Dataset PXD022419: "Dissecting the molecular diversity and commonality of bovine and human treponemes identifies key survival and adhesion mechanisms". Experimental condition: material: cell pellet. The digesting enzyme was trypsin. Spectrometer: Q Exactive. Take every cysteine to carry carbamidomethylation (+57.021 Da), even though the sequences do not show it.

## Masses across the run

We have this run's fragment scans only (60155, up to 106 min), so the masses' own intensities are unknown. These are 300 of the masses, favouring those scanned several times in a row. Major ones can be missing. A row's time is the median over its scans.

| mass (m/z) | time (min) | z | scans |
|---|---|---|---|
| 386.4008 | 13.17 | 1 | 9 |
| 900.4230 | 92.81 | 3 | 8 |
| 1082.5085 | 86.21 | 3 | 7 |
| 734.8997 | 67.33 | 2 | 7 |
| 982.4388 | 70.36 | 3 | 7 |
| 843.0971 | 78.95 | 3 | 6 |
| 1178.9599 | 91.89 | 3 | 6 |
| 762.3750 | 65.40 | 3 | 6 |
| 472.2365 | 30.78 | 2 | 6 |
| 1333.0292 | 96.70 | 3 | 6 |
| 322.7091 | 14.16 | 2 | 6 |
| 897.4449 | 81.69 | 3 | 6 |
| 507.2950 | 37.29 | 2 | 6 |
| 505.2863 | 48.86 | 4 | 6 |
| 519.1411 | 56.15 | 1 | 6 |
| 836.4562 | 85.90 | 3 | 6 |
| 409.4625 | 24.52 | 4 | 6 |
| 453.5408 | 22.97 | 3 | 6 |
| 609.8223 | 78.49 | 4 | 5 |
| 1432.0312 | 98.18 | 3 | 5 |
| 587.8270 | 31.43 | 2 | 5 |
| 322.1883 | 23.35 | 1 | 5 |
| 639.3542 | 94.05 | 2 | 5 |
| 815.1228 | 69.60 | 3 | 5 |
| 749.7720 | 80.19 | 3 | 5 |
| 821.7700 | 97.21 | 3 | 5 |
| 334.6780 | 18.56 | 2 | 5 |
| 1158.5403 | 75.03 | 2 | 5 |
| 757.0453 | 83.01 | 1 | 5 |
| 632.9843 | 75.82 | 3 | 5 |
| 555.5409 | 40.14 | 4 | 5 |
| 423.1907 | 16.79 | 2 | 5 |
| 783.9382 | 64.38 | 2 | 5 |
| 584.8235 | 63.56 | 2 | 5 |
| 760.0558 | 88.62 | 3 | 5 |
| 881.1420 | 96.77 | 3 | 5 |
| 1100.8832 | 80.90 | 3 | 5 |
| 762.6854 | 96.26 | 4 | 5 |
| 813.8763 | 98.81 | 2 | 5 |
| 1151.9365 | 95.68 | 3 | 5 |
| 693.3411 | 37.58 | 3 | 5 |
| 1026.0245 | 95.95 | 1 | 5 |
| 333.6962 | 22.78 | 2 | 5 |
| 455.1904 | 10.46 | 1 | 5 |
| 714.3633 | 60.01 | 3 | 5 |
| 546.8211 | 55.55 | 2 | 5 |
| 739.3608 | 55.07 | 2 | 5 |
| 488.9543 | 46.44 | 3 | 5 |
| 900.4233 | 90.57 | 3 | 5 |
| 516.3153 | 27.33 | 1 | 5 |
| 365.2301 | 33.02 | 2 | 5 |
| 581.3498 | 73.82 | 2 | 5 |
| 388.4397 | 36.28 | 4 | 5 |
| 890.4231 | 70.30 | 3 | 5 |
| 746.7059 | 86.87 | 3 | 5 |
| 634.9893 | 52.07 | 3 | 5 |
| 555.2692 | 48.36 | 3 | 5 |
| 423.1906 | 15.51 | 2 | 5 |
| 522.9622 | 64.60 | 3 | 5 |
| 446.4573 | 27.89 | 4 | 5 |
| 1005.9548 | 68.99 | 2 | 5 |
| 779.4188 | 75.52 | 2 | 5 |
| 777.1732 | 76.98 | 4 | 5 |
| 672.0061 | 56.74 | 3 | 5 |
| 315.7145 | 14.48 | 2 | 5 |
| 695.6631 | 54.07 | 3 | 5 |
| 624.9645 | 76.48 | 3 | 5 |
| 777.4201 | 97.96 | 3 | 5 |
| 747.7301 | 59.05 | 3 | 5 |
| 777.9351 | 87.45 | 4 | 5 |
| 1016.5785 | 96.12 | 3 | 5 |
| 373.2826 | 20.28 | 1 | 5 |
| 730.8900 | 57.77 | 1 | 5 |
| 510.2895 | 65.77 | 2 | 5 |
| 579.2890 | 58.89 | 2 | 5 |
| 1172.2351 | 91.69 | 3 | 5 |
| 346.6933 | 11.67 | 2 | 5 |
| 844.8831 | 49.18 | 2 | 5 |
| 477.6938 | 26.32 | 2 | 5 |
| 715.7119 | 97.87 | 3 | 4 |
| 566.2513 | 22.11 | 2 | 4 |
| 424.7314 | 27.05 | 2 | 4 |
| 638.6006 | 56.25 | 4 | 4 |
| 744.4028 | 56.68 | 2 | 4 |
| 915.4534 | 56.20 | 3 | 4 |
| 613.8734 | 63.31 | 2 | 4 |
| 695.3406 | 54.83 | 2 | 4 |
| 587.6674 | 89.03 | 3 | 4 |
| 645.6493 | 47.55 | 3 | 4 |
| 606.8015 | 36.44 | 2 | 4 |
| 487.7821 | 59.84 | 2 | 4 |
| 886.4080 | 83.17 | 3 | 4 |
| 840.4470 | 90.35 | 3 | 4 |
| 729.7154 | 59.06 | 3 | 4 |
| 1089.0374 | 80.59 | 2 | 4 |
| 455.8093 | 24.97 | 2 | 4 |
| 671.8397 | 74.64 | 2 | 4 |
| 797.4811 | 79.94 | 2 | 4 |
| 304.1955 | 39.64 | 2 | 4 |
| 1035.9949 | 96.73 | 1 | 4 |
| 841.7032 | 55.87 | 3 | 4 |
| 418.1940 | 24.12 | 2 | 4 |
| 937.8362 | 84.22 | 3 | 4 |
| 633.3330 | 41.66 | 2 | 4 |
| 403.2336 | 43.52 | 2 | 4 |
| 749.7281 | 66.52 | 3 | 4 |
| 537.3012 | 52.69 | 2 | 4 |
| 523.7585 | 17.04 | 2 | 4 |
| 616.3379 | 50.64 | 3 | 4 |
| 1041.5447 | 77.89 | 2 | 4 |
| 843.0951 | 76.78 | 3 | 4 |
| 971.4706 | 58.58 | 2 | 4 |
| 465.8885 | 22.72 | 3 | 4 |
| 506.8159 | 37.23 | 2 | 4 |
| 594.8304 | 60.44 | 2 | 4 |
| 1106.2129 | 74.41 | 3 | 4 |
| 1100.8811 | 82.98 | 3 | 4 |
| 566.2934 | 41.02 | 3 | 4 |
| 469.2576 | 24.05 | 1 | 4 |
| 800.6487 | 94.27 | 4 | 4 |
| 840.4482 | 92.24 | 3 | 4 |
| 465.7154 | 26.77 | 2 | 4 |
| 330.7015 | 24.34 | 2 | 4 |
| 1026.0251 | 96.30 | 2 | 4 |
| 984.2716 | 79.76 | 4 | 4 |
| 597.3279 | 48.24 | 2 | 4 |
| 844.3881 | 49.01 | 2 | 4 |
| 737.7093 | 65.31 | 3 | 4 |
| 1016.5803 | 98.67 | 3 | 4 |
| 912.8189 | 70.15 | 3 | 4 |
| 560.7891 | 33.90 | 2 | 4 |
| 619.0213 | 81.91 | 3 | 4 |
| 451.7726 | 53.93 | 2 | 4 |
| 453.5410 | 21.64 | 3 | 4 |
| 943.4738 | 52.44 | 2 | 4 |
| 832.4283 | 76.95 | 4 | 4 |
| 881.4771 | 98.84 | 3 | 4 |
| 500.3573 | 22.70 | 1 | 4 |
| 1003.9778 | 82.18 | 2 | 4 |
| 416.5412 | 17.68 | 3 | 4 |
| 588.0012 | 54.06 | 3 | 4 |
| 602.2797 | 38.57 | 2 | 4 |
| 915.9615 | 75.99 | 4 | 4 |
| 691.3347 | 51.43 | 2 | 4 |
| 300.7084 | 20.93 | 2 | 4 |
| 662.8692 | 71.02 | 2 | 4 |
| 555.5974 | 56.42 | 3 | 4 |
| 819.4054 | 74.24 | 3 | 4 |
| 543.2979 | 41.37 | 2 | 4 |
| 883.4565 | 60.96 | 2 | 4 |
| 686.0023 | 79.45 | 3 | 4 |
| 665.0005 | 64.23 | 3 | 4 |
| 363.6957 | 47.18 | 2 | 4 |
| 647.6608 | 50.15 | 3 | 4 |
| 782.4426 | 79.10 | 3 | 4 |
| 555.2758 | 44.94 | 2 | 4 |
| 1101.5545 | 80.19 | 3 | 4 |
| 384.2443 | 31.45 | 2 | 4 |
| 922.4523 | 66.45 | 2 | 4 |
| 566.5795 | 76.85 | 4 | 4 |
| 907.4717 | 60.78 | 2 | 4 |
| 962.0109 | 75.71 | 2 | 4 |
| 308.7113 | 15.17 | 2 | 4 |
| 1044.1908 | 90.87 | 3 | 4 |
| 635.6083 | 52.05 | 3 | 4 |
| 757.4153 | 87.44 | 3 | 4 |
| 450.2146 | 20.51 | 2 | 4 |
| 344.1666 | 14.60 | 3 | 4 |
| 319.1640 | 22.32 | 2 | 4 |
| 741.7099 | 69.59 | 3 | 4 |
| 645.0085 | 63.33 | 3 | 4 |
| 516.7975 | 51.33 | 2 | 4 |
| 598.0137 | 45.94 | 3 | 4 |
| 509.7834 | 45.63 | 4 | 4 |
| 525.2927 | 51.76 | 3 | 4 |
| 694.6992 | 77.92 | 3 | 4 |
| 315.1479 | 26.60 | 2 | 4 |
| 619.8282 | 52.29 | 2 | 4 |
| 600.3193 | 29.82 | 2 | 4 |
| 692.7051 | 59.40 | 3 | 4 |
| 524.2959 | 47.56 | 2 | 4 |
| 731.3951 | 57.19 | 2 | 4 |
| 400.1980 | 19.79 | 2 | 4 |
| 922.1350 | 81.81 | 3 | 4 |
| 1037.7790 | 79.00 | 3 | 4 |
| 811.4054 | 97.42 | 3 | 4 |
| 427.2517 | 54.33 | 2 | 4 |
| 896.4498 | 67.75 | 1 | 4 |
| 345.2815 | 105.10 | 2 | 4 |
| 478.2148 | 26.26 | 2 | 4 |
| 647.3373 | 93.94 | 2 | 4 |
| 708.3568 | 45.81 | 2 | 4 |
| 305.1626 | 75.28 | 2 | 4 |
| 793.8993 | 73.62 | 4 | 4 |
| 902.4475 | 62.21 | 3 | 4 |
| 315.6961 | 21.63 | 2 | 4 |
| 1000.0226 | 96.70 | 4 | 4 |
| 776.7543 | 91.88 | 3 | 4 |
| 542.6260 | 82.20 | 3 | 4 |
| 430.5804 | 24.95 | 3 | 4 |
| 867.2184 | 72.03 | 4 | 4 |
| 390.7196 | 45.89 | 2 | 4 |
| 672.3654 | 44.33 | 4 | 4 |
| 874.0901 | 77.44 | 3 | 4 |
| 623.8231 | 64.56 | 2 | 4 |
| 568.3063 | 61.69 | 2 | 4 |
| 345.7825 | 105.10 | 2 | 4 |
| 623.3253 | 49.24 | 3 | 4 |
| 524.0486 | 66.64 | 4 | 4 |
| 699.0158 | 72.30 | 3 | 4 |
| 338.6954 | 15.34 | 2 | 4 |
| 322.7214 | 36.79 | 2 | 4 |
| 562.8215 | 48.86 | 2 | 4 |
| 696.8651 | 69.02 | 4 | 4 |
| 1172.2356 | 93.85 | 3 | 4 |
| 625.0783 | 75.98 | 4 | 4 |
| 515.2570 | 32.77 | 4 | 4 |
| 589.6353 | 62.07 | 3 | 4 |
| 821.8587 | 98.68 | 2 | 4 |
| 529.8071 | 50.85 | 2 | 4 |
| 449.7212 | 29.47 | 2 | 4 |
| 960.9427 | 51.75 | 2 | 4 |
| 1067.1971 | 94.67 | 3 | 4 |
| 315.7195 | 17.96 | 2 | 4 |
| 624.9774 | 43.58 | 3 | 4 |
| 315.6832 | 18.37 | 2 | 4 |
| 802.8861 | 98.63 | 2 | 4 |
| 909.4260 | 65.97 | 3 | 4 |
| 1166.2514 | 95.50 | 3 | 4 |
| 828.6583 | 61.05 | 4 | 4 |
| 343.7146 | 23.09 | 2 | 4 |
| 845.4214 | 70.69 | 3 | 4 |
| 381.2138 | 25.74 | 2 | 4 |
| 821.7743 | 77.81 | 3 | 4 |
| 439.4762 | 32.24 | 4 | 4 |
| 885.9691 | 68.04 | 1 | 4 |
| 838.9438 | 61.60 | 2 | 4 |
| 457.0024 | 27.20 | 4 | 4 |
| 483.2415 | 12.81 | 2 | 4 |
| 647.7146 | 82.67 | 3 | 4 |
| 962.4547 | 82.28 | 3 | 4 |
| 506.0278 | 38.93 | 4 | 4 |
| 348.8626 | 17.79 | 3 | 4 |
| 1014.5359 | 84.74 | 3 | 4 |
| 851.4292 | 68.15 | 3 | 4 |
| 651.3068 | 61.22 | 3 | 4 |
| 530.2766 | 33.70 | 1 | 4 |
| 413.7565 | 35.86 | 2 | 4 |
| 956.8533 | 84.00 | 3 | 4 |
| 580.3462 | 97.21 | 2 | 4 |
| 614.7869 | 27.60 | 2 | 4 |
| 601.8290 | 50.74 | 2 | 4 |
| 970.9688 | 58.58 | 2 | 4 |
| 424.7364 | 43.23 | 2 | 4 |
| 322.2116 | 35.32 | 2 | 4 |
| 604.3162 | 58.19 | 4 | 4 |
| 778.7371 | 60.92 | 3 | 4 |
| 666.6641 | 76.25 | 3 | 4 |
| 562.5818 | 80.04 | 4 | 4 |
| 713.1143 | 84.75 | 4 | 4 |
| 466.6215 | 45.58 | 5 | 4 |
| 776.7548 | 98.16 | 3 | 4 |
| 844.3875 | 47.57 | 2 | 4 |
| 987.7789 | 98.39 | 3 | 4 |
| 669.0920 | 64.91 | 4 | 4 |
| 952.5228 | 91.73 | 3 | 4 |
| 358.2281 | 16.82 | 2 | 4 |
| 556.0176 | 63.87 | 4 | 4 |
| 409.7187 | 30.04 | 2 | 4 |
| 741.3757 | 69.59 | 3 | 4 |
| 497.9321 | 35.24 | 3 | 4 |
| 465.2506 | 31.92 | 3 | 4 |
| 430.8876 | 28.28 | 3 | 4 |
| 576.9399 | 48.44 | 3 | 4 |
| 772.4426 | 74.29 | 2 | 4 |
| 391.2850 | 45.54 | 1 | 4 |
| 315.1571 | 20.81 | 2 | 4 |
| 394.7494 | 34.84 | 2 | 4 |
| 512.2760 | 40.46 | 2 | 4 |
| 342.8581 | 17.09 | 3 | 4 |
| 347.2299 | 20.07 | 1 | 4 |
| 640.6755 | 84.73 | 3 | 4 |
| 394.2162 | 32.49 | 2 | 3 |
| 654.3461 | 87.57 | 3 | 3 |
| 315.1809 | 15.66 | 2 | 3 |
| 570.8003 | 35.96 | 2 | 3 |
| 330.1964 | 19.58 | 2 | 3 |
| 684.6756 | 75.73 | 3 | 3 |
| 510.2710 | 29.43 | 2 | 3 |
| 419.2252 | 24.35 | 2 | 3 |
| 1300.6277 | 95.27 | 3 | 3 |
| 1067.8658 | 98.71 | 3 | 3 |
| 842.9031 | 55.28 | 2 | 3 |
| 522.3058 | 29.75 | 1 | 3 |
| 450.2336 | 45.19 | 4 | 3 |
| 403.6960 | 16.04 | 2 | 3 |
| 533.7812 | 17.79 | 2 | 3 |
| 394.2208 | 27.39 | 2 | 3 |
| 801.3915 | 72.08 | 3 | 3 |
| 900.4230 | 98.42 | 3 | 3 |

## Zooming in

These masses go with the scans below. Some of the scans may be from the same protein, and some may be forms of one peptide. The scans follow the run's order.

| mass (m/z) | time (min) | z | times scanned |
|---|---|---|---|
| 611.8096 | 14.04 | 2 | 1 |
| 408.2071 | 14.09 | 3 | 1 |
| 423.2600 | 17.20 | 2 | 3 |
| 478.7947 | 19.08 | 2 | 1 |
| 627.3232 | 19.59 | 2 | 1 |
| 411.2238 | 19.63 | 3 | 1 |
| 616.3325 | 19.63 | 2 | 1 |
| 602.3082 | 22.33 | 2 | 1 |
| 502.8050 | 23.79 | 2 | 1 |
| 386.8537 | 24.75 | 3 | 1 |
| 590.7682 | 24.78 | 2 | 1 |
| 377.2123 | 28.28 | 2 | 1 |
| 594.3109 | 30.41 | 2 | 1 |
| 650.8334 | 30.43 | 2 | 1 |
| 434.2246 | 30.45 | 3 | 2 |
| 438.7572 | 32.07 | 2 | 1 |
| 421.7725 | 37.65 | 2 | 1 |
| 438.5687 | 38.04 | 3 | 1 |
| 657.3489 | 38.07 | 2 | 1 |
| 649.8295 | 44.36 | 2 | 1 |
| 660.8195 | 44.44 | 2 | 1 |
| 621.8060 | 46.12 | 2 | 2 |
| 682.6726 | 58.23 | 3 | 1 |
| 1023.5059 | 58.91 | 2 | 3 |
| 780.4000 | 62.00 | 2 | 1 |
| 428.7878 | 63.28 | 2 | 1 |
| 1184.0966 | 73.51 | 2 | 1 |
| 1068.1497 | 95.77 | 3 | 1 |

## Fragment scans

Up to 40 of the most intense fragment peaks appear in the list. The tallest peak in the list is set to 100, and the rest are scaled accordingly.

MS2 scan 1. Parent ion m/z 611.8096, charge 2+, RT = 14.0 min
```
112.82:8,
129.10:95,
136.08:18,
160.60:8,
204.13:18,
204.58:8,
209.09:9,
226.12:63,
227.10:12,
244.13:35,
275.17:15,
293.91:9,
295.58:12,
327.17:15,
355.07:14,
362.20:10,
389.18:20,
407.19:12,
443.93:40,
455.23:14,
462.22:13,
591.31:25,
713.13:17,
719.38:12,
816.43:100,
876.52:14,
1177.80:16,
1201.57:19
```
Call: KDYPQTQSAGK, near certain
Protein: phosphoserine phosphatase (FUT82_00625, A0A0B7GUH7, Treponema phagedenis)
Ion assignments:
y(1)-H2O: 129.10
imm Y: 136.08
y(2): 204.13
b(2)-H2O: 226.12
b(2)-NH3: 227.10
b(2): 244.13
y(3): 275.17
internal PQT: 327.17
y(4): 362.20
b(3)-H2O: 389.18
b(3): 407.19
internal PQTQ: 455.23
y(6): 591.31
y(7): 719.38
y(8): 816.43

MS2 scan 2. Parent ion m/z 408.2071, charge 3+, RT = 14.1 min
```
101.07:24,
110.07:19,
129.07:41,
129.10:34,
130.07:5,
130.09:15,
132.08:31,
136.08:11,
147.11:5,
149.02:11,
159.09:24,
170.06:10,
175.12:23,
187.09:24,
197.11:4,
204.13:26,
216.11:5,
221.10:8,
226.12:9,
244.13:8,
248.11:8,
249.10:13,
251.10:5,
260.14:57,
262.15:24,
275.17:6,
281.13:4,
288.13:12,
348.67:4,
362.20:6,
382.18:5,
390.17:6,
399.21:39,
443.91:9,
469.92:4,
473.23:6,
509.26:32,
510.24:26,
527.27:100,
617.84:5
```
The same neutral mass as scan 1, at another charge and at about the same time. The peaks in common include scan 1's b(2), y(2), y(3) and y(4).
Call: KDYPQTQSAGK, near certain
Protein: phosphoserine phosphatase (FUT82_00625, A0A0B7GUH7, Treponema phagedenis)
Ion assignments:
imm Q: 101.07
y(1)-H2O: 129.10
y(1)-NH3: 130.09
imm Y: 136.08
y(1): 147.11
y(2): 204.13
b(2)-H2O: 226.12
b(2): 244.13
y(3): 275.17
y(4): 362.20
b(3)-NH3: 390.17
y(5)-NH3: 473.23
b(9)++: 510.24

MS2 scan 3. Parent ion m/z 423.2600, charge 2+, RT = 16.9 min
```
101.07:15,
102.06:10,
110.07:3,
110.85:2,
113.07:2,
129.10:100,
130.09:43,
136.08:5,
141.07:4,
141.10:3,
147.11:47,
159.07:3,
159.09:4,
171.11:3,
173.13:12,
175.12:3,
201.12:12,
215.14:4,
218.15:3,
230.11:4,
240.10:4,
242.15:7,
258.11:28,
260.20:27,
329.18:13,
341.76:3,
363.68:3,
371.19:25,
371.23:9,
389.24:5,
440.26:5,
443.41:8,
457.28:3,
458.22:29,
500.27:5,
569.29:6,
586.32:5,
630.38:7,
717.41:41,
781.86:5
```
Call: KSLQEIK, toss-up; KSLQELK, toss-up
Mass alone cannot separate the I and L versions.
Protein: phosphoserine phosphatase (FUT82_00625, A0A0B7GUH7, Treponema phagedenis)
Ion assignments (top candidate):
imm Q: 101.07
imm E: 102.06
y(1)-H2O: 129.10
y(1)-NH3: 130.09
y(1): 147.11
y(2): 260.20
internal SLQ: 329.18
internal LQE: 371.19
y(3)-H2O: 371.23
y(3): 389.24
b(4)-NH3: 440.26
b(4): 457.28
internal SLQE: 458.22
y(4)-NH3: 500.27
b(5)-NH3: 569.29
b(5): 586.32
y(5): 630.38
y(6): 717.41

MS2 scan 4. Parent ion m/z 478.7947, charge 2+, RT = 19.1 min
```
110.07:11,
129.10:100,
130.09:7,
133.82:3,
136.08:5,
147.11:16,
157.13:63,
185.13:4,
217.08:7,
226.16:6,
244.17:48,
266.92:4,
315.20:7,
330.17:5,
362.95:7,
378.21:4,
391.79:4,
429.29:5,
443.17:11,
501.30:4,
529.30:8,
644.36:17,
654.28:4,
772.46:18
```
Call: AIKSEIAPK, near certain
Protein: phosphoserine phosphatase (FUT82_00625, A0A0B7GUH7, Treponema phagedenis)
Ion assignments:
y(1)-H2O: 129.10
y(1)-NH3: 130.09
y(1): 147.11
a(2): 157.13
b(2): 185.13
internal SE: 217.08
y(2)-H2O: 226.16
y(2): 244.17
y(3): 315.20
internal SEI: 330.17
y(7)-NH3++: 378.21
a(5): 501.30
b(5): 529.30
y(6): 644.36
y(7): 772.46

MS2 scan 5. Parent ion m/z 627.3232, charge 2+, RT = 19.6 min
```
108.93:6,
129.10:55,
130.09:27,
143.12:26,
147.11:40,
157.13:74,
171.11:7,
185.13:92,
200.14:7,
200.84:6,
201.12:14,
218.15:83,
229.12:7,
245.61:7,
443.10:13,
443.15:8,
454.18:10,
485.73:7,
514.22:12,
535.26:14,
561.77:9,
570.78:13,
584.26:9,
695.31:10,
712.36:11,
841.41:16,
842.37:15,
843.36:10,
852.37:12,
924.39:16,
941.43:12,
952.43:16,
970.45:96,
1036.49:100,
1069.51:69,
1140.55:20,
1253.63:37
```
Call: LAVEETGKADAK and a sodium ion in place of a proton (+21.982 Da), position not fixed by the fragments, very likely
Protein: phosphoserine phosphatase (FUT82_00625, A0A0B7GUH7, Treponema phagedenis)
Ion assignments:
y(1)-H2O: 129.10
y(1)-NH3: 130.09
internal AV-CO: 143.12
y(1): 147.11
a(2): 157.13
internal AV: 171.11
b(2): 185.13
y(2)-H2O: 200.14
y(2)-NH3: 201.12
y(2): 218.15
internal VE: 229.12
y(9)++: 485.73
y(10)++: 535.26
y(11)-H2O++: 561.77
y(11)++: 570.78
y(7): 712.36
y(8): 841.41
y(9)-H2O: 952.43
y(9): 970.45
b(10): 1036.49
y(10): 1069.51
y(11): 1140.55

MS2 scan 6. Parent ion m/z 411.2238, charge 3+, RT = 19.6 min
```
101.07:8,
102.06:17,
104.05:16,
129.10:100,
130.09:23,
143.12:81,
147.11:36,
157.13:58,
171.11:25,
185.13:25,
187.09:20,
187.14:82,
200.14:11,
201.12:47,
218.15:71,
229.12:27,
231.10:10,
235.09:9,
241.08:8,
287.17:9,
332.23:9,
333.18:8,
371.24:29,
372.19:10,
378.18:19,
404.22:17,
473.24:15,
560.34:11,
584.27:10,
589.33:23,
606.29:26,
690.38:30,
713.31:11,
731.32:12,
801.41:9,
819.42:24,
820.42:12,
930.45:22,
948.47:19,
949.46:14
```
Relative to scan 5, the neutral mass is about 21.98 Da lighter. Recurring here: scan 5's b(2), y(1) and y(2). Moved by the same mass: that scan's y(7) to 690.38, y(8) to 819.42, y(9) to 948.47.
Call: LAVEETGKADAK, near certain
Protein: phosphoserine phosphatase (FUT82_00625, A0A0B7GUH7, Treponema phagedenis)
Ion assignments:
imm E: 102.06
y(1)-H2O: 129.10
y(1)-NH3: 130.09
internal AV-CO: 143.12
y(1): 147.11
a(2): 157.13
internal AV: 171.11
b(2): 185.13
y(2)-H2O: 200.14
y(2)-NH3: 201.12
y(2): 218.15
internal VE: 229.12
internal ET: 231.10
internal TGK: 287.17
y(3): 333.18
internal GKAD: 372.19
y(4): 404.22
y(6): 589.33
y(7): 690.38
y(8)-H2O: 801.41
y(8): 819.42
y(9)-H2O: 930.45
y(9): 948.47

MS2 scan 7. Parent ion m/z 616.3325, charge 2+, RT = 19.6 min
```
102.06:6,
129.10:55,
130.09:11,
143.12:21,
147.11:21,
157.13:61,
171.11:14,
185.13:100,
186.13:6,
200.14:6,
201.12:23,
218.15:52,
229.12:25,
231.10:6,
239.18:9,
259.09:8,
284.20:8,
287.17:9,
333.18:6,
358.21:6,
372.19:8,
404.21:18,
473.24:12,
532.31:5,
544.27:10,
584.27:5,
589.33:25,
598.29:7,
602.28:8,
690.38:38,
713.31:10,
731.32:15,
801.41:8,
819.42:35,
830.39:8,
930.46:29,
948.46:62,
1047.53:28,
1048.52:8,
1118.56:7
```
Same neutral mass as scan 6, at another charge and at about the same time. Recurring here: scan 6's y(1), y(2), y(3), y(4), y(6), y(7), y(8) and y(9).
Call: LAVEETGKADAK, near certain
Protein: phosphoserine phosphatase (FUT82_00625, A0A0B7GUH7, Treponema phagedenis)
Ion assignments:
imm E: 102.06
y(1)-H2O: 129.10
y(1)-NH3: 130.09
internal AV-CO: 143.12
y(1): 147.11
a(2): 157.13
internal AV: 171.11
b(2): 185.13
internal GK: 186.13
y(2)-H2O: 200.14
y(2)-NH3: 201.12
y(2): 218.15
internal VE: 229.12
internal ET: 231.10
internal EE: 259.09
b(3): 284.20
internal TGK: 287.17
y(3): 333.18
internal TGKA: 358.21
internal GKAD: 372.19
y(4): 404.21
y(5): 532.31
y(6): 589.33
y(7): 690.38
y(8)-H2O: 801.41
y(8): 819.42
y(9)-H2O: 930.46
y(9): 948.46
y(10): 1047.53
y(11): 1118.56

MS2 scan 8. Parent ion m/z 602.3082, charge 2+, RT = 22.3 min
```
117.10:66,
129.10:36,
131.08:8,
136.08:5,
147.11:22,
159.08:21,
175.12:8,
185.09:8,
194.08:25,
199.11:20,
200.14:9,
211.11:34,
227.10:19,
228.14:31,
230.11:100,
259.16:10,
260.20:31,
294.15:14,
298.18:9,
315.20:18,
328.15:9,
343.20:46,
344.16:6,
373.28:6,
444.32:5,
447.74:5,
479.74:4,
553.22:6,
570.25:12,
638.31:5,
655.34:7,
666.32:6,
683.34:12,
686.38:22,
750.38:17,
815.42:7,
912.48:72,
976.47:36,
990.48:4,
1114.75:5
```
Call: VQPETQNLM[Oxidation]K, near certain
Protein: phosphoserine phosphatase (FUT82_00625, A0A0B7GUH7, Treponema phagedenis)
Ion assignments:
y(1)-H2O: 129.10
y(1): 147.11
a(2): 200.14
b(2)-NH3: 211.11
b(2): 228.14
y(2): 294.15
internal PET: 328.15
internal TQN: 344.16
y(8)-H2O++: 479.74
internal PETQN: 570.25
a(6): 655.34
b(6)-NH3: 666.32
b(6): 683.34
y(6)-CH4SO: 686.38
y(6): 750.38
y(7)-CH4SO: 815.42
y(8)-CH4SO: 912.48
y(8): 976.47

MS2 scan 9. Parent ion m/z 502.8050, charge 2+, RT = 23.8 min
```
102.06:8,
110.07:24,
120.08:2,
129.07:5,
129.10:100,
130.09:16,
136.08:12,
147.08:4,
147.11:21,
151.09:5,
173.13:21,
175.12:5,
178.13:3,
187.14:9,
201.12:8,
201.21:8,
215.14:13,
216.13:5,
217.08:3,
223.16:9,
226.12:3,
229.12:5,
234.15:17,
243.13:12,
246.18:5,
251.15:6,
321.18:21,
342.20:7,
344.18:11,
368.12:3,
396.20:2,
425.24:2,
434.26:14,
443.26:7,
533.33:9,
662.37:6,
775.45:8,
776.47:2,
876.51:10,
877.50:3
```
Call: KTIEVLSSK, near certain
Protein: phosphoserine phosphatase (FUT82_00625, A0A0B7GUH7, Treponema phagedenis)
Ion assignments:
imm E: 102.06
y(1)-H2O: 129.10
y(1)-NH3: 130.09
y(1): 147.11
y(2)-H2O: 216.13
y(2): 234.15
y(3): 321.18
internal IEV: 342.20
internal TIE: 344.18
y(4): 434.26
y(5): 533.33
y(6): 662.37
y(7): 775.45
y(8): 876.51

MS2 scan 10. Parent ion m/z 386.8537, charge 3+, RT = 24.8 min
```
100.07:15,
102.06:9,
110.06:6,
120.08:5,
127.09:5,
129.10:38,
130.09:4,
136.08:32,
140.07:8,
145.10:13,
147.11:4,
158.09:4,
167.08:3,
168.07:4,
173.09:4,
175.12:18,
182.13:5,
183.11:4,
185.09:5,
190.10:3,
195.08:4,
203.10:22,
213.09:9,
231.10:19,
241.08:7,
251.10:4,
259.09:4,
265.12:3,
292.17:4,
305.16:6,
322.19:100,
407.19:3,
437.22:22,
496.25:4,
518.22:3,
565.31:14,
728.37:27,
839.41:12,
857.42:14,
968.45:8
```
Call: ATEEYKDFR, near certain
Protein: phosphoserine phosphatase (FUT82_00625, A0A0B7GUH7, Treponema phagedenis)
Ion assignments:
imm E: 102.06
imm F: 120.08
imm Y: 136.08
a(2): 145.10
y(1)-NH3: 158.09
b(2): 173.09
y(1): 175.12
internal TE-CO: 203.10
internal TE-H2O: 213.09
internal TE: 231.10
internal EE-H2O: 241.08
internal EE: 259.09
internal YK: 292.17
y(2)-NH3: 305.16
y(2): 322.19
internal YKD: 407.19
y(3): 437.22
y(4): 565.31
y(5): 728.37
y(6)-H2O: 839.41
y(6): 857.42
y(7)-H2O: 968.45

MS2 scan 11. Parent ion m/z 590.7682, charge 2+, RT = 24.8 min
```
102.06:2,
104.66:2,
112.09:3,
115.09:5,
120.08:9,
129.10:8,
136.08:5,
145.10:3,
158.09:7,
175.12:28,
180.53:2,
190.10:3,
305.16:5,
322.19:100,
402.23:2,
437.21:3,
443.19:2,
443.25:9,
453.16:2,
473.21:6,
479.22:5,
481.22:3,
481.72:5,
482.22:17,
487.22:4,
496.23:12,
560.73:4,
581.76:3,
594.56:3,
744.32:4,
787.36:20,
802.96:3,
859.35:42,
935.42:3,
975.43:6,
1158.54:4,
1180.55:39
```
Relative to scan 10, this peptide measures about 21.98 Da heavier. Recurring here: that scan's y(1), y(2) and y(3).
Call: ATEEYKDFR and a sodium ion in place of a proton (+21.982 Da), position not fixed by the fragments, very likely
Protein: phosphoserine phosphatase (FUT82_00625, A0A0B7GUH7, Treponema phagedenis)
Ion assignments:
imm E: 102.06
imm R-NH3: 112.09
imm F: 120.08
imm Y: 136.08
a(2): 145.10
y(1)-NH3: 158.09
y(1): 175.12
y(2)-NH3: 305.16
y(2): 322.19
y(3): 437.21
b(4): 453.16
p-H2O++: 581.76
b(6): 744.32
b(7): 859.35

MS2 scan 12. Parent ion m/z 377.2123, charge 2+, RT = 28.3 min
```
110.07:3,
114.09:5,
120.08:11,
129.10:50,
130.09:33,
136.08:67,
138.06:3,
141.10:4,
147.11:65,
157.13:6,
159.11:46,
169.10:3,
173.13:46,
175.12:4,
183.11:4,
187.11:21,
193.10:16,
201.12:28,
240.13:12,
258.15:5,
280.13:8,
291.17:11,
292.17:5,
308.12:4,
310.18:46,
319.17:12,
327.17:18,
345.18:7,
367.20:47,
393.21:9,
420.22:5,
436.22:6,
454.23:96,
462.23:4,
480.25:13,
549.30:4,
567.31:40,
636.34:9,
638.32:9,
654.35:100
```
Call: VSLSGYK, near certain
Protein: phosphoserine phosphatase (FUT82_00625, A0A0B7GUH7, Treponema phagedenis)
Ion assignments:
y(1)-H2O: 129.10
y(1)-NH3: 130.09
imm Y: 136.08
y(1): 147.11
a(2): 159.11
b(2)-H2O: 169.10
internal SL-CO: 173.13
internal SL-H2O: 183.11
b(2): 187.11
internal SL: 201.12
internal LSG-H2O: 240.13
internal LSG: 258.15
y(2)-H2O: 292.17
internal SGY: 308.12
y(2): 310.18
y(6)-NH3++: 319.17
internal SLSG: 345.18
y(3): 367.20
y(4)-H2O: 436.22
y(4): 454.23
y(5)-H2O: 549.30
y(5): 567.31
y(6)-H2O: 636.34
y(6): 654.35

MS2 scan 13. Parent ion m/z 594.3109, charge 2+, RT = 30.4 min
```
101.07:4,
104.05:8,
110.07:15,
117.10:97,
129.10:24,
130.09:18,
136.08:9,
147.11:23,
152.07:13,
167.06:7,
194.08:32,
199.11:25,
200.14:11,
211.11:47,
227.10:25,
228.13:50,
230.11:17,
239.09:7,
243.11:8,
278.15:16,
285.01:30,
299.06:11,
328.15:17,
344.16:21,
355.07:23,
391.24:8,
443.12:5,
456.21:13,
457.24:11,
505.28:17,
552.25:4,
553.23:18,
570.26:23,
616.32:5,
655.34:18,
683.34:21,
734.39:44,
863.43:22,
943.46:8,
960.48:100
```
Compared with scan 8, the neutral mass is about 15.99 Da lighter. Recurring here: that scan's b(2), b(6) and y(1). Shifted by that mass: scan 8's y(2) to 278.15, y(6) to 734.39, y(8) to 960.48.
Call: VQPETQNLMK, near certain
Protein: phosphoserine phosphatase (FUT82_00625, A0A0B7GUH7, Treponema phagedenis)
Ion assignments:
imm Q: 101.07
imm M: 104.05
y(1)-H2O: 129.10
y(1)-NH3: 130.09
y(1): 147.11
internal PE-CO: 199.11
a(2): 200.14
b(2)-NH3: 211.11
internal PE: 227.10
b(2): 228.13
internal TQ: 230.11
internal QN: 243.11
y(2): 278.15
internal PET: 328.15
internal TQN: 344.16
y(3): 391.24
internal QPET: 456.21
internal TQNL: 457.24
y(4): 505.28
internal PETQN: 570.26
y(5)-NH3: 616.32
a(6): 655.34
b(6): 683.34
y(6): 734.39
y(7): 863.43
y(8)-NH3: 943.46
y(8): 960.48

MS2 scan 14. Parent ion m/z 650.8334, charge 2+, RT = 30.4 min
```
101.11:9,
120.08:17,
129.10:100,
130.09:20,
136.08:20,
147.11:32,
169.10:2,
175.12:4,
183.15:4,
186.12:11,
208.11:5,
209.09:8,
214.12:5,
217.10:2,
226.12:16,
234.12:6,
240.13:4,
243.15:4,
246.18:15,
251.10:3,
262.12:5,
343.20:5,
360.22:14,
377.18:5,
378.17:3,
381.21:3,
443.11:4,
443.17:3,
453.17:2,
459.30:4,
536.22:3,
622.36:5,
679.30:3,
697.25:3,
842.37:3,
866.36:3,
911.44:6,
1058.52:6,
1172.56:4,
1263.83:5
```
Call: KNFSSDYVNVK, near certain
Protein: phosphoserine phosphatase (FUT82_00625, A0A0B7GUH7, Treponema phagedenis)
Ion assignments:
a(1): 101.11
imm F: 120.08
y(1)-H2O: 129.10
y(1)-NH3: 130.09
imm Y: 136.08
y(1): 147.11
internal VN-CO: 186.12
internal VN: 214.12
b(2)-NH3: 226.12
internal NF-CO: 234.12
b(2): 243.15
y(2): 246.18
internal NF: 262.12
y(3)-NH3: 343.20
y(3): 360.22
internal YVN: 377.18
internal DYV: 378.17
internal SSDY: 453.17
y(4): 459.30
y(5): 622.36
b(6): 679.30
b(7): 842.37
y(8): 911.44
y(9): 1058.52
y(10): 1172.56

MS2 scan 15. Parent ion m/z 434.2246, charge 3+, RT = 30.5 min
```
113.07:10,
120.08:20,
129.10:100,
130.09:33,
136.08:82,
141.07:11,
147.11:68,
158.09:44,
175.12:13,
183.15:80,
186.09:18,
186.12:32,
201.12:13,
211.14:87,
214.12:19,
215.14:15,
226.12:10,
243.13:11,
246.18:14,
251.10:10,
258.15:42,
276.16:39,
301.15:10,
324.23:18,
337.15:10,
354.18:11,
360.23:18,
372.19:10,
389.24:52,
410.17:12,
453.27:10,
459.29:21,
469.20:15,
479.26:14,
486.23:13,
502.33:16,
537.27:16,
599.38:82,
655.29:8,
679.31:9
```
The same neutral mass as scan 14, at another charge and at about the same time. Shared peaks include scan 14's b(6), y(1), y(2), y(3) and y(4).
Call: KNFSSDYVNVK, near certain
Protein: phosphoserine phosphatase (FUT82_00625, A0A0B7GUH7, Treponema phagedenis)
Ion assignments:
b(2)-H2O++: 113.07
imm F: 120.08
y(1)-H2O: 129.10
y(1)-NH3: 130.09
imm Y: 136.08
y(1): 147.11
b(2)-NH3: 226.12
y(2): 246.18
y(3): 360.23
y(4): 459.29
b(6): 679.31

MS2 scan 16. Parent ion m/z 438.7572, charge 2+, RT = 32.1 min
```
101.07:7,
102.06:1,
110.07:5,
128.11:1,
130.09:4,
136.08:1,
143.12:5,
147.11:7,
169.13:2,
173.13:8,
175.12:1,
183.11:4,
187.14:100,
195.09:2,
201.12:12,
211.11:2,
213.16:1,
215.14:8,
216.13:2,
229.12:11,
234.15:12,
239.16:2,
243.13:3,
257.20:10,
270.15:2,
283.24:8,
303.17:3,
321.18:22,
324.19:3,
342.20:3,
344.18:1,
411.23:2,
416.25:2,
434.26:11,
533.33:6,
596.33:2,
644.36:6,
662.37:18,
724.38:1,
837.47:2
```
Against scan 9, this peptide measures about 128.10 Da lighter. Shared peaks include that scan's y(1), y(2), y(3), y(4), y(5) and y(6).
Call: TIEVLSSK, near certain
Protein: phosphoserine phosphatase (FUT82_00625, A0A0B7GUH7, Treponema phagedenis)
Ion assignments:
imm E: 102.06
y(1)-NH3: 130.09
y(1): 147.11
internal LS-CO: 173.13
internal LS-H2O: 183.11
a(2): 187.14
internal LS: 201.12
internal EV-H2O: 211.11
internal VL: 213.16
b(2): 215.14
y(2)-H2O: 216.13
internal EV: 229.12
y(2): 234.15
internal IE: 243.13
y(3)-H2O: 303.17
y(3): 321.18
internal IEV-H2O: 324.19
internal IEV: 342.20
b(3): 344.18
y(4)-H2O: 416.25
y(4): 434.26
y(5): 533.33
y(6)-H2O: 644.36
y(6): 662.37

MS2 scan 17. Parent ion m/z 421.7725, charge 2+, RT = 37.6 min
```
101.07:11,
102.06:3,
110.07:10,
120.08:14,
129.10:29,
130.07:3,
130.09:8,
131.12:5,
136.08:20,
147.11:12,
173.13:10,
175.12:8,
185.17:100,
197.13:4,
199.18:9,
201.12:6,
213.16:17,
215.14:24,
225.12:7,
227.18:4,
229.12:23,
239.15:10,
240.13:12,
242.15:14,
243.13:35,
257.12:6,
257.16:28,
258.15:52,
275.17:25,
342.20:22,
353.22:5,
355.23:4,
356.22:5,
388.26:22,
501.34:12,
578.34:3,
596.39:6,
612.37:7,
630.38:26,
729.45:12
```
Call: LVELIQK, near certain
Protein: phosphoserine phosphatase (FUT82_00625, A0A0B7GUH7, Treponema phagedenis)
Ion assignments:
imm Q: 101.07
imm E: 102.06
y(1)-H2O: 129.10
y(1)-NH3: 130.09
y(1): 147.11
a(2): 185.17
internal LI-CO: 199.18
internal VE-CO: 201.12
b(2): 213.16
internal EL-CO: 215.14
internal EL-H2O: 225.12
internal LI: 227.18
internal VE: 229.12
internal IQ: 242.15
internal EL: 243.13
y(2)-H2O: 257.16
y(2)-NH3: 258.15
y(2): 275.17
b(3): 342.20
internal LIQ: 355.23
internal ELI: 356.22
y(3): 388.26
y(4): 501.34
y(5)-H2O: 612.37
y(5): 630.38
y(6): 729.45

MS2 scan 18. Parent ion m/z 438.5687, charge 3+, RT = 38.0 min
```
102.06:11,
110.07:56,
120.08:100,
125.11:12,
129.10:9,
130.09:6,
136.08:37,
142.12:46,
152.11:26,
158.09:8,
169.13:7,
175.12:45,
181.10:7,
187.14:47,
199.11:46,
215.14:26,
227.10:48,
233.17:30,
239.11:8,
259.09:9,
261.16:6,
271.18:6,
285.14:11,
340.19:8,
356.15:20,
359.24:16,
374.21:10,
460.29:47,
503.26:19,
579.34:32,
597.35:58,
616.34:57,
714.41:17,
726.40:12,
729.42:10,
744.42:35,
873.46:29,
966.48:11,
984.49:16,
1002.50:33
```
Call: LTPEEFHTAIR, near certain
Protein: phosphoserine phosphatase (FUT82_00625, A0A0B7GUH7, Treponema phagedenis)
Ion assignments:
imm E: 102.06
imm H: 110.07
imm F: 120.08
y(1)-NH3: 158.09
y(1): 175.12
internal TP-H2O: 181.10
a(2): 187.14
internal TP: 199.11
b(2): 215.14
internal PE: 227.10
internal HT: 239.11
internal EE: 259.09
y(2)-NH3: 271.18
internal FH: 285.14
internal PEE: 356.15
y(3): 359.24
y(4): 460.29
y(5)-H2O: 579.34
y(5): 597.35
y(6)-H2O: 726.40
y(6): 744.42
y(7): 873.46
y(8)-H2O: 984.49
y(8): 1002.50
Likely co-fragmented peptide: FLIEQAR/2 at m/z 438.75, with b(2) 261.16, y(3) 374.21, y(4) 503.26, y(5) 616.34, y(6) 729.42

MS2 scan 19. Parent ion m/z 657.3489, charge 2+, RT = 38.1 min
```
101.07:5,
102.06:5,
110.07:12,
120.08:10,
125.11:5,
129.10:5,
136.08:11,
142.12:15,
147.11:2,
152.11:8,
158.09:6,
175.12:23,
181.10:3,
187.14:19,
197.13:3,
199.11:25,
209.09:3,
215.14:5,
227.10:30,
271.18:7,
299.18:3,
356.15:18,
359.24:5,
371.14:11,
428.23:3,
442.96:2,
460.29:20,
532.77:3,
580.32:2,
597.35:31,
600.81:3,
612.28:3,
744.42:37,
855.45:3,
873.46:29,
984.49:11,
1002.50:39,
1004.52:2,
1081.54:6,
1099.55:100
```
Same neutral mass as scan 18, at another charge and at about the same time. The peaks in common include that scan's b(2), y(1), y(3), y(4), y(5), y(6), y(7) and y(8).
Call: LTPEEFHTAIR, near certain
Protein: phosphoserine phosphatase (FUT82_00625, A0A0B7GUH7, Treponema phagedenis)
Ion assignments:
imm E: 102.06
imm H: 110.07
imm F: 120.08
y(1)-NH3: 158.09
y(1): 175.12
internal TP-H2O: 181.10
a(2): 187.14
b(2)-H2O: 197.13
internal TP: 199.11
internal PE-H2O: 209.09
b(2): 215.14
internal PE: 227.10
y(2)-NH3: 271.18
y(5)++: 299.18
internal PEE: 356.15
y(3): 359.24
y(7)-H2O++: 428.23
y(4): 460.29
y(5)-NH3: 580.32
y(5): 597.35
y(10)++: 600.81
y(6): 744.42
y(7)-H2O: 855.45
y(7): 873.46
y(8)-H2O: 984.49
y(8): 1002.50
y(9)-H2O: 1081.54
y(9): 1099.55

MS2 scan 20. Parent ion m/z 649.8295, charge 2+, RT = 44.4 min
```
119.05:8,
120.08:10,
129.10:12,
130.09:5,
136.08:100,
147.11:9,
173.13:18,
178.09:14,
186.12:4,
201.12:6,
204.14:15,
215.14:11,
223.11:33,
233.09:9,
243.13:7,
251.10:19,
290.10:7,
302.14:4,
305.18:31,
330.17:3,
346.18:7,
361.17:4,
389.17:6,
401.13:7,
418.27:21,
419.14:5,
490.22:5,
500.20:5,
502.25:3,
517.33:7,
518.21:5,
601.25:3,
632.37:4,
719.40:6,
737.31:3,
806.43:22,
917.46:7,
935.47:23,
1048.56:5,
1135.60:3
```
Call: YSIESSDVLTGK, near certain
Protein: phosphoserine phosphatase (FUT82_00625, A0A0B7GUH7, Treponema phagedenis)
Ion assignments:
y(1)-H2O: 129.10
y(1)-NH3: 130.09
imm Y: 136.08
y(1): 147.11
internal SI-CO: 173.13
y(2)-H2O: 186.12
internal SI: 201.12
y(2): 204.14
internal LT: 215.14
a(2): 223.11
b(2)-H2O: 233.09
internal IE: 243.13
b(2): 251.10
internal SSD: 290.10
internal SDV: 302.14
y(3): 305.18
internal SIE: 330.17
b(3)-H2O: 346.18
internal SSDV: 389.17
y(4): 418.27
internal ESSD: 419.14
y(5): 517.33
y(6): 632.37
y(7): 719.40
y(8): 806.43
y(9)-H2O: 917.46
y(9): 935.47
y(10): 1048.56
y(11): 1135.60

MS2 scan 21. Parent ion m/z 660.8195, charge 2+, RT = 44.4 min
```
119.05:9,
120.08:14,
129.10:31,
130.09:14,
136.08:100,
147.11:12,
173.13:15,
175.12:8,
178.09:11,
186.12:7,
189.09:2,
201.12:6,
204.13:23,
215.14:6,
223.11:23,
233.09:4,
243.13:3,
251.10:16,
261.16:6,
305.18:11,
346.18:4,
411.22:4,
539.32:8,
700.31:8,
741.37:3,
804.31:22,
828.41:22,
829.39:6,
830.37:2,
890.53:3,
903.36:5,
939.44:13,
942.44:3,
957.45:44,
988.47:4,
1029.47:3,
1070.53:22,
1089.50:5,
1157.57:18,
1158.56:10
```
Compared with scan 20, the neutral mass is about 21.98 Da heavier. Shared peaks include that scan's b(2), y(1), y(2) and y(3). Shifted by that mass: that scan's y(7) to 741.37, y(8) to 828.41, y(9) to 957.45, y(10) to 1070.53, y(11) to 1157.57.
Call: YSIESSDVLTGK with a sodium ion in place of a proton (+21.982 Da); the site is not settled, very likely
Protein: phosphoserine phosphatase (FUT82_00625, A0A0B7GUH7, Treponema phagedenis)
Ion assignments:
y(1)-H2O: 129.10
y(1)-NH3: 130.09
imm Y: 136.08
y(1): 147.11
internal SI-CO: 173.13
y(2)-H2O: 186.12
internal SI: 201.12
y(2): 204.13
internal LT: 215.14
a(2): 223.11
b(2)-H2O: 233.09
internal IE: 243.13
b(2): 251.10
y(3): 305.18
b(3)-H2O: 346.18
y(7): 741.37
b(7): 804.31
y(8): 828.41
b(8): 903.36
y(9)-H2O: 939.44
y(9): 957.45
y(10): 1070.53
y(11): 1157.57

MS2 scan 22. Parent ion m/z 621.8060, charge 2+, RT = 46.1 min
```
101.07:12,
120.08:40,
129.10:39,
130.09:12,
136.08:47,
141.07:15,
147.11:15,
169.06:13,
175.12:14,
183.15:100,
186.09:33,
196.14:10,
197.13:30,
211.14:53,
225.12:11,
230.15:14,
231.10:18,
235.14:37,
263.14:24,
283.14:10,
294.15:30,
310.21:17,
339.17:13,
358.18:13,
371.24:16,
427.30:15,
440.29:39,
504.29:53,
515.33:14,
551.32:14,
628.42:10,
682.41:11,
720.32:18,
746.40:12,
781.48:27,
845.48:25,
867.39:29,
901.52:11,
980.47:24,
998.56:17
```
Call: VYLFASEEER, very likely
Protein: Cytidylate kinase (cmk, A0A0B7GWB0, Treponema phagedenis)
Ion assignments:
imm F: 120.08
imm Y: 136.08
y(1): 175.12
a(2): 235.14
b(2): 263.14
y(6): 720.32
y(7): 867.39
y(8): 980.47

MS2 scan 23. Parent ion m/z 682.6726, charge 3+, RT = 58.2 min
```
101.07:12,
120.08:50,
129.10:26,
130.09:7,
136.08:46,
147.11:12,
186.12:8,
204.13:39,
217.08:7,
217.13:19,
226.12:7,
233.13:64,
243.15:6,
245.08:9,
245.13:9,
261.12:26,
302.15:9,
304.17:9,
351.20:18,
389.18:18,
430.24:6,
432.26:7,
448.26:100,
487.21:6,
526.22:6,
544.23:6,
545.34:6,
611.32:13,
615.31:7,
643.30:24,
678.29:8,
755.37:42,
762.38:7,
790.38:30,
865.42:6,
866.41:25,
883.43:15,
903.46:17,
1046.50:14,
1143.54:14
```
Call: DENKGVFIPYQGSYPFGK, near certain
Protein: phosphoserine phosphatase (FUT82_00625, A0A0B7GUH7, Treponema phagedenis)
Ion assignments:
imm Q: 101.07
imm F: 120.08
y(1)-H2O: 129.10
y(1)-NH3: 130.09
imm Y: 136.08
y(1): 147.11
y(2)-H2O: 186.12
y(2): 204.13
a(2): 217.08
internal PF-CO: 217.13
internal PY-CO: 233.13
internal NK: 243.15
b(2): 245.08
internal PF: 245.13
internal PY: 261.12
internal PFG: 302.15
internal GVF: 304.17
y(3): 351.20
internal PYQ: 389.18
y(4)-H2O: 430.24
internal KGVF: 432.26
y(4): 448.26
b(4): 487.21
b(5)-H2O: 526.22
b(5): 544.23
y(5): 611.32
a(6): 615.31
b(6): 643.30
y(7): 755.37
a(7): 762.38
b(7): 790.38
y(8)-H2O: 865.42
y(8)-NH3: 866.41
y(8): 883.43
b(8): 903.46
y(9): 1046.50
y(10): 1143.54

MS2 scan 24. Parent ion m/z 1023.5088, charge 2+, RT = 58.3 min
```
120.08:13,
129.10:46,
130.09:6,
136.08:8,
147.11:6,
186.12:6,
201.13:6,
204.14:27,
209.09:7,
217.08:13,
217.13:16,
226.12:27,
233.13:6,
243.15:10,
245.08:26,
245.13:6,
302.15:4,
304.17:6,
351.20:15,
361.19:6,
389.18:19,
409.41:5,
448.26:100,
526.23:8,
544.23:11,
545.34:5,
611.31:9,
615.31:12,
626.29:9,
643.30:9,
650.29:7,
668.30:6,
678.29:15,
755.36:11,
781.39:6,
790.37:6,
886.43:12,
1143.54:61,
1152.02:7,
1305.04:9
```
Same neutral mass as scan 23, in a different charge state and at about the same time. The peaks in common include scan 23's b(7), y(1), y(2), y(3), y(4), y(5), y(7) and y(10).
Call: DENKGVFIPYQGSYPFGK, near certain
Protein: phosphoserine phosphatase (FUT82_00625, A0A0B7GUH7, Treponema phagedenis)
Ion assignments:
imm F: 120.08
y(1)-H2O: 129.10
y(1)-NH3: 130.09
imm Y: 136.08
y(1): 147.11
y(2)-H2O: 186.12
y(2): 204.14
a(2): 217.08
internal PF-CO: 217.13
internal NK: 243.15
b(2): 245.08
internal PF: 245.13
internal PFG: 302.15
internal GVF: 304.17
y(3): 351.20
internal PYQ: 389.18
y(4): 448.26
b(5)-H2O: 526.23
b(5): 544.23
y(5): 611.31
a(6): 615.31
b(6)-NH3: 626.29
b(6): 643.30
y(7): 755.36
b(7): 790.37
b(8)-NH3: 886.43
y(10): 1143.54

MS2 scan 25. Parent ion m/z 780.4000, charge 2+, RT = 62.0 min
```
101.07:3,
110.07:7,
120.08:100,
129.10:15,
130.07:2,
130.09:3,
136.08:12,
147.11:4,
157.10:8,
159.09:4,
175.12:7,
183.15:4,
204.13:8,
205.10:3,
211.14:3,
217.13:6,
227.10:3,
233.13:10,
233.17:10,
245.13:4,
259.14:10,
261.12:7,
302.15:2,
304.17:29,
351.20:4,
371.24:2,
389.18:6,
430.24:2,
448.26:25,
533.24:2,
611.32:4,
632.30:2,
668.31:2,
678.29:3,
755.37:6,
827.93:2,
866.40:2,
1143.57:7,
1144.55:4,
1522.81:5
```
Compared with scan 23, this peptide measures about 486.21 Da lighter. Recurring here: scan 23's y(1), y(2), y(3), y(4), y(5) and y(7). Shifted by that mass: scan 23's b(6) to 157.10 (b(2) here), b(7) to 304.17 (b(3) here).
Call: GVFIPYQGSYPFGK, near certain
Protein: phosphoserine phosphatase (FUT82_00625, A0A0B7GUH7, Treponema phagedenis)
Ion assignments:
imm Q: 101.07
imm F: 120.08
a(2): 129.10
y(1)-NH3: 130.09
imm Y: 136.08
y(1): 147.11
b(2): 157.10
internal IP-CO: 183.15
y(2): 204.13
internal IP: 211.14
internal PF-CO: 217.13
internal PY-CO: 233.13
internal PF: 245.13
internal PY: 261.12
internal PFG: 302.15
b(3): 304.17
y(3): 351.20
internal PYQ: 389.18
y(4)-H2O: 430.24
y(4): 448.26
internal PYQGS: 533.24
y(5): 611.32
y(7): 755.37
y(8)-NH3: 866.40

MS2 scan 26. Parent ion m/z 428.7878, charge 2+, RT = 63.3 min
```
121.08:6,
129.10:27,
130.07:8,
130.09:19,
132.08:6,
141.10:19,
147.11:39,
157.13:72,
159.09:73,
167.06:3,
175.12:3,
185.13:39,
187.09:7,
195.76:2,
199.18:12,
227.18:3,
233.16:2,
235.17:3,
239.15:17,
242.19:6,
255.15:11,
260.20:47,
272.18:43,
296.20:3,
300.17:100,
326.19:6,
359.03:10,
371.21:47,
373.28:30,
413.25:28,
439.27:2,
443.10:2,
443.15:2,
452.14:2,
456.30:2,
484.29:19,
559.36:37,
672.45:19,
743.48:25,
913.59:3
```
Call: LAIWLLK, near certain
Protein: Cytidylate kinase (cmk, A0A0B7GWB0, Treponema phagedenis)
Ion assignments:
y(1)-H2O: 129.10
y(1)-NH3: 130.09
y(1): 147.11
a(2): 157.13
imm W: 159.09
b(2): 185.13
internal LL-CO: 199.18
internal LL: 227.18
y(2)-H2O: 242.19
y(2): 260.20
internal IW-CO: 272.18
internal IW: 300.17
internal AIW: 371.21
y(3): 373.28
internal IWL: 413.25
a(4): 456.30
b(4): 484.29
y(4): 559.36
y(5): 672.45
y(6): 743.48

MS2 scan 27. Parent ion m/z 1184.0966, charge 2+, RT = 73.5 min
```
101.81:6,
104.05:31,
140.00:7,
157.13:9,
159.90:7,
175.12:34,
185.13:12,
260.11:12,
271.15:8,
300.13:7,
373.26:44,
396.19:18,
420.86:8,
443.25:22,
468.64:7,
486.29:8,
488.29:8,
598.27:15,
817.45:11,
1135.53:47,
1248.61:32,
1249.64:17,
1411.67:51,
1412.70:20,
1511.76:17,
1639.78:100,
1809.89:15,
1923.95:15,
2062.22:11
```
Call: ALMQNGIEVYICSASLEDVVR, near certain
Protein: phosphoserine phosphatase (FUT82_00625, A0A0B7GUH7, Treponema phagedenis)
Ion assignments:
imm M: 104.05
a(2): 157.13
y(1): 175.12
b(2): 185.13
internal MQ: 260.11
internal QNG: 300.13
y(3): 373.26
y(4): 488.29
b(6)-NH3: 598.27
y(7): 817.45
y(10): 1135.53
y(11): 1248.61
y(12): 1411.67
y(14): 1639.78
y(16): 1809.89
y(17): 1923.95

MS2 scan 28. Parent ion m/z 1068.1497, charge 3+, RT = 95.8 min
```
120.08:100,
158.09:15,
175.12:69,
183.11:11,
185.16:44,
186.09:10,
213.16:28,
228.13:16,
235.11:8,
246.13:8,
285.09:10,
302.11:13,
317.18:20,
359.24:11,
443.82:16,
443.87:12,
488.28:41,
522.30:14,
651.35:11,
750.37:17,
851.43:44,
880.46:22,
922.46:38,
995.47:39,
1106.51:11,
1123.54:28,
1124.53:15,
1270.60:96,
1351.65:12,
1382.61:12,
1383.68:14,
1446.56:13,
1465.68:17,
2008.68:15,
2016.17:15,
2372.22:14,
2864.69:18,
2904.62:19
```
Call: NANSGAYAVFDWDFTCIFQDTQESLFR, very likely
Protein: phosphoserine phosphatase (FUT82_00625, A0A0B7GUH7, Treponema phagedenis)
Ion assignments:
imm F: 120.08
a(2): 158.09
y(1): 175.12
b(2): 186.09
internal AY: 235.11
internal DW: 302.11
y(5)-H2O++: 317.18
y(4): 522.30
y(5): 651.35
y(7): 880.46
b(10): 995.47
y(9)-NH3: 1106.51
y(9): 1123.54
y(10): 1270.60
y(11): 1383.68
Likely co-fragmented peptide: VIFDMTGVTALNIASAMNGEELATFDELAR/3 at m/z 1067.20, with b(2) 213.16, y(3) 359.24, y(4) 488.28, y(7) 851.43, y(8) 922.46

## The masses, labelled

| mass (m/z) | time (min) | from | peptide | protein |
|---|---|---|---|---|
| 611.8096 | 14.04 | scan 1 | KDYPQTQSAGK | phosphoserine phosphatase (A0A0B7GUH7) |
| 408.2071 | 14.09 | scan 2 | KDYPQTQSAGK | phosphoserine phosphatase (A0A0B7GUH7) |
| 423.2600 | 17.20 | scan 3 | KSLQEIK (I or L uncertain) | phosphoserine phosphatase (A0A0B7GUH7) |
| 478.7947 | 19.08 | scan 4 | AIKSEIAPK | phosphoserine phosphatase (A0A0B7GUH7) |
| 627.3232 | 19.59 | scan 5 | LAVEETGKADAK plus a sodium ion in place of a proton (+21.982 Da), site not determined | phosphoserine phosphatase (A0A0B7GUH7) |
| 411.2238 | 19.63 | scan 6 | LAVEETGKADAK | phosphoserine phosphatase (A0A0B7GUH7) |
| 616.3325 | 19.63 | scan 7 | LAVEETGKADAK | phosphoserine phosphatase (A0A0B7GUH7) |
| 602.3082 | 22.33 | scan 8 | VQPETQNLM[Oxidation]K | phosphoserine phosphatase (A0A0B7GUH7) |
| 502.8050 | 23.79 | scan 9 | KTIEVLSSK | phosphoserine phosphatase (A0A0B7GUH7) |
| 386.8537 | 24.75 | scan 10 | ATEEYKDFR | phosphoserine phosphatase (A0A0B7GUH7) |
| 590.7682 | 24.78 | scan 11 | ATEEYKDFR with a sodium ion in place of a proton (+21.982 Da) (unlocalised) | phosphoserine phosphatase (A0A0B7GUH7) |
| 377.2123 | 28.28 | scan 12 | VSLSGYK | phosphoserine phosphatase (A0A0B7GUH7) |
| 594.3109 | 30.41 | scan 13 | VQPETQNLMK | phosphoserine phosphatase (A0A0B7GUH7) |
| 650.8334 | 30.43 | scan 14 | KNFSSDYVNVK | phosphoserine phosphatase (A0A0B7GUH7) |
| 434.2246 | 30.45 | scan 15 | KNFSSDYVNVK | phosphoserine phosphatase (A0A0B7GUH7) |
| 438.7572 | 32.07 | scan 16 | TIEVLSSK | phosphoserine phosphatase (A0A0B7GUH7) |
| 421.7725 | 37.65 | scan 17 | LVELIQK | phosphoserine phosphatase (A0A0B7GUH7) |
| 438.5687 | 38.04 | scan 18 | LTPEEFHTAIR | phosphoserine phosphatase (A0A0B7GUH7) |
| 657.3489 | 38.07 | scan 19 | LTPEEFHTAIR | phosphoserine phosphatase (A0A0B7GUH7) |
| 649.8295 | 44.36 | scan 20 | YSIESSDVLTGK | phosphoserine phosphatase (A0A0B7GUH7) |
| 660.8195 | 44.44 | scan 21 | YSIESSDVLTGK with a sodium ion in place of a proton (+21.982 Da); the site is not settled | phosphoserine phosphatase (A0A0B7GUH7) |
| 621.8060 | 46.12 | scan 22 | VYLFASEEER | cmk |
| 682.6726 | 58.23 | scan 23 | DENKGVFIPYQGSYPFGK | phosphoserine phosphatase (A0A0B7GUH7) |
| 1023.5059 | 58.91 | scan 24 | DENKGVFIPYQGSYPFGK | phosphoserine phosphatase (A0A0B7GUH7) |
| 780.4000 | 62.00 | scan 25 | GVFIPYQGSYPFGK | phosphoserine phosphatase (A0A0B7GUH7) |
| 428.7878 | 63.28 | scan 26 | LAIWLLK | cmk |
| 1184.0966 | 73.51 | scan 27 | ALMQNGIEVYICSASLEDVVR | phosphoserine phosphatase (A0A0B7GUH7) |
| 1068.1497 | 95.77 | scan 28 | NANSGAYAVFDWDFTCIFQDTQESLFR | phosphoserine phosphatase (A0A0B7GUH7) |

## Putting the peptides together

- Scans 1, 2, 3, 4, 5, 6, 7, 8, 9, 10, 11, 12, 13, 14, 15, 16, 17, 18, 19, 20, 21, 23, 24, 25, 27 and 28: 17 peptides of phosphoserine phosphatase (FUT82_00625, A0A0B7GUH7, Treponema phagedenis). These scans cover residues 53-86, 96-106, 112-122, 153-168, 222-233, 237-243, 248-278, 314-324, 327-335, 384-395 and 402-428 of its 428 residues.
- Scans 22 and 26: 2 peptides of Cytidylate kinase (cmk, A0A0B7GWB0, Treponema phagedenis). These scans cover residues 92-98 and 104-113 of its 189 residues.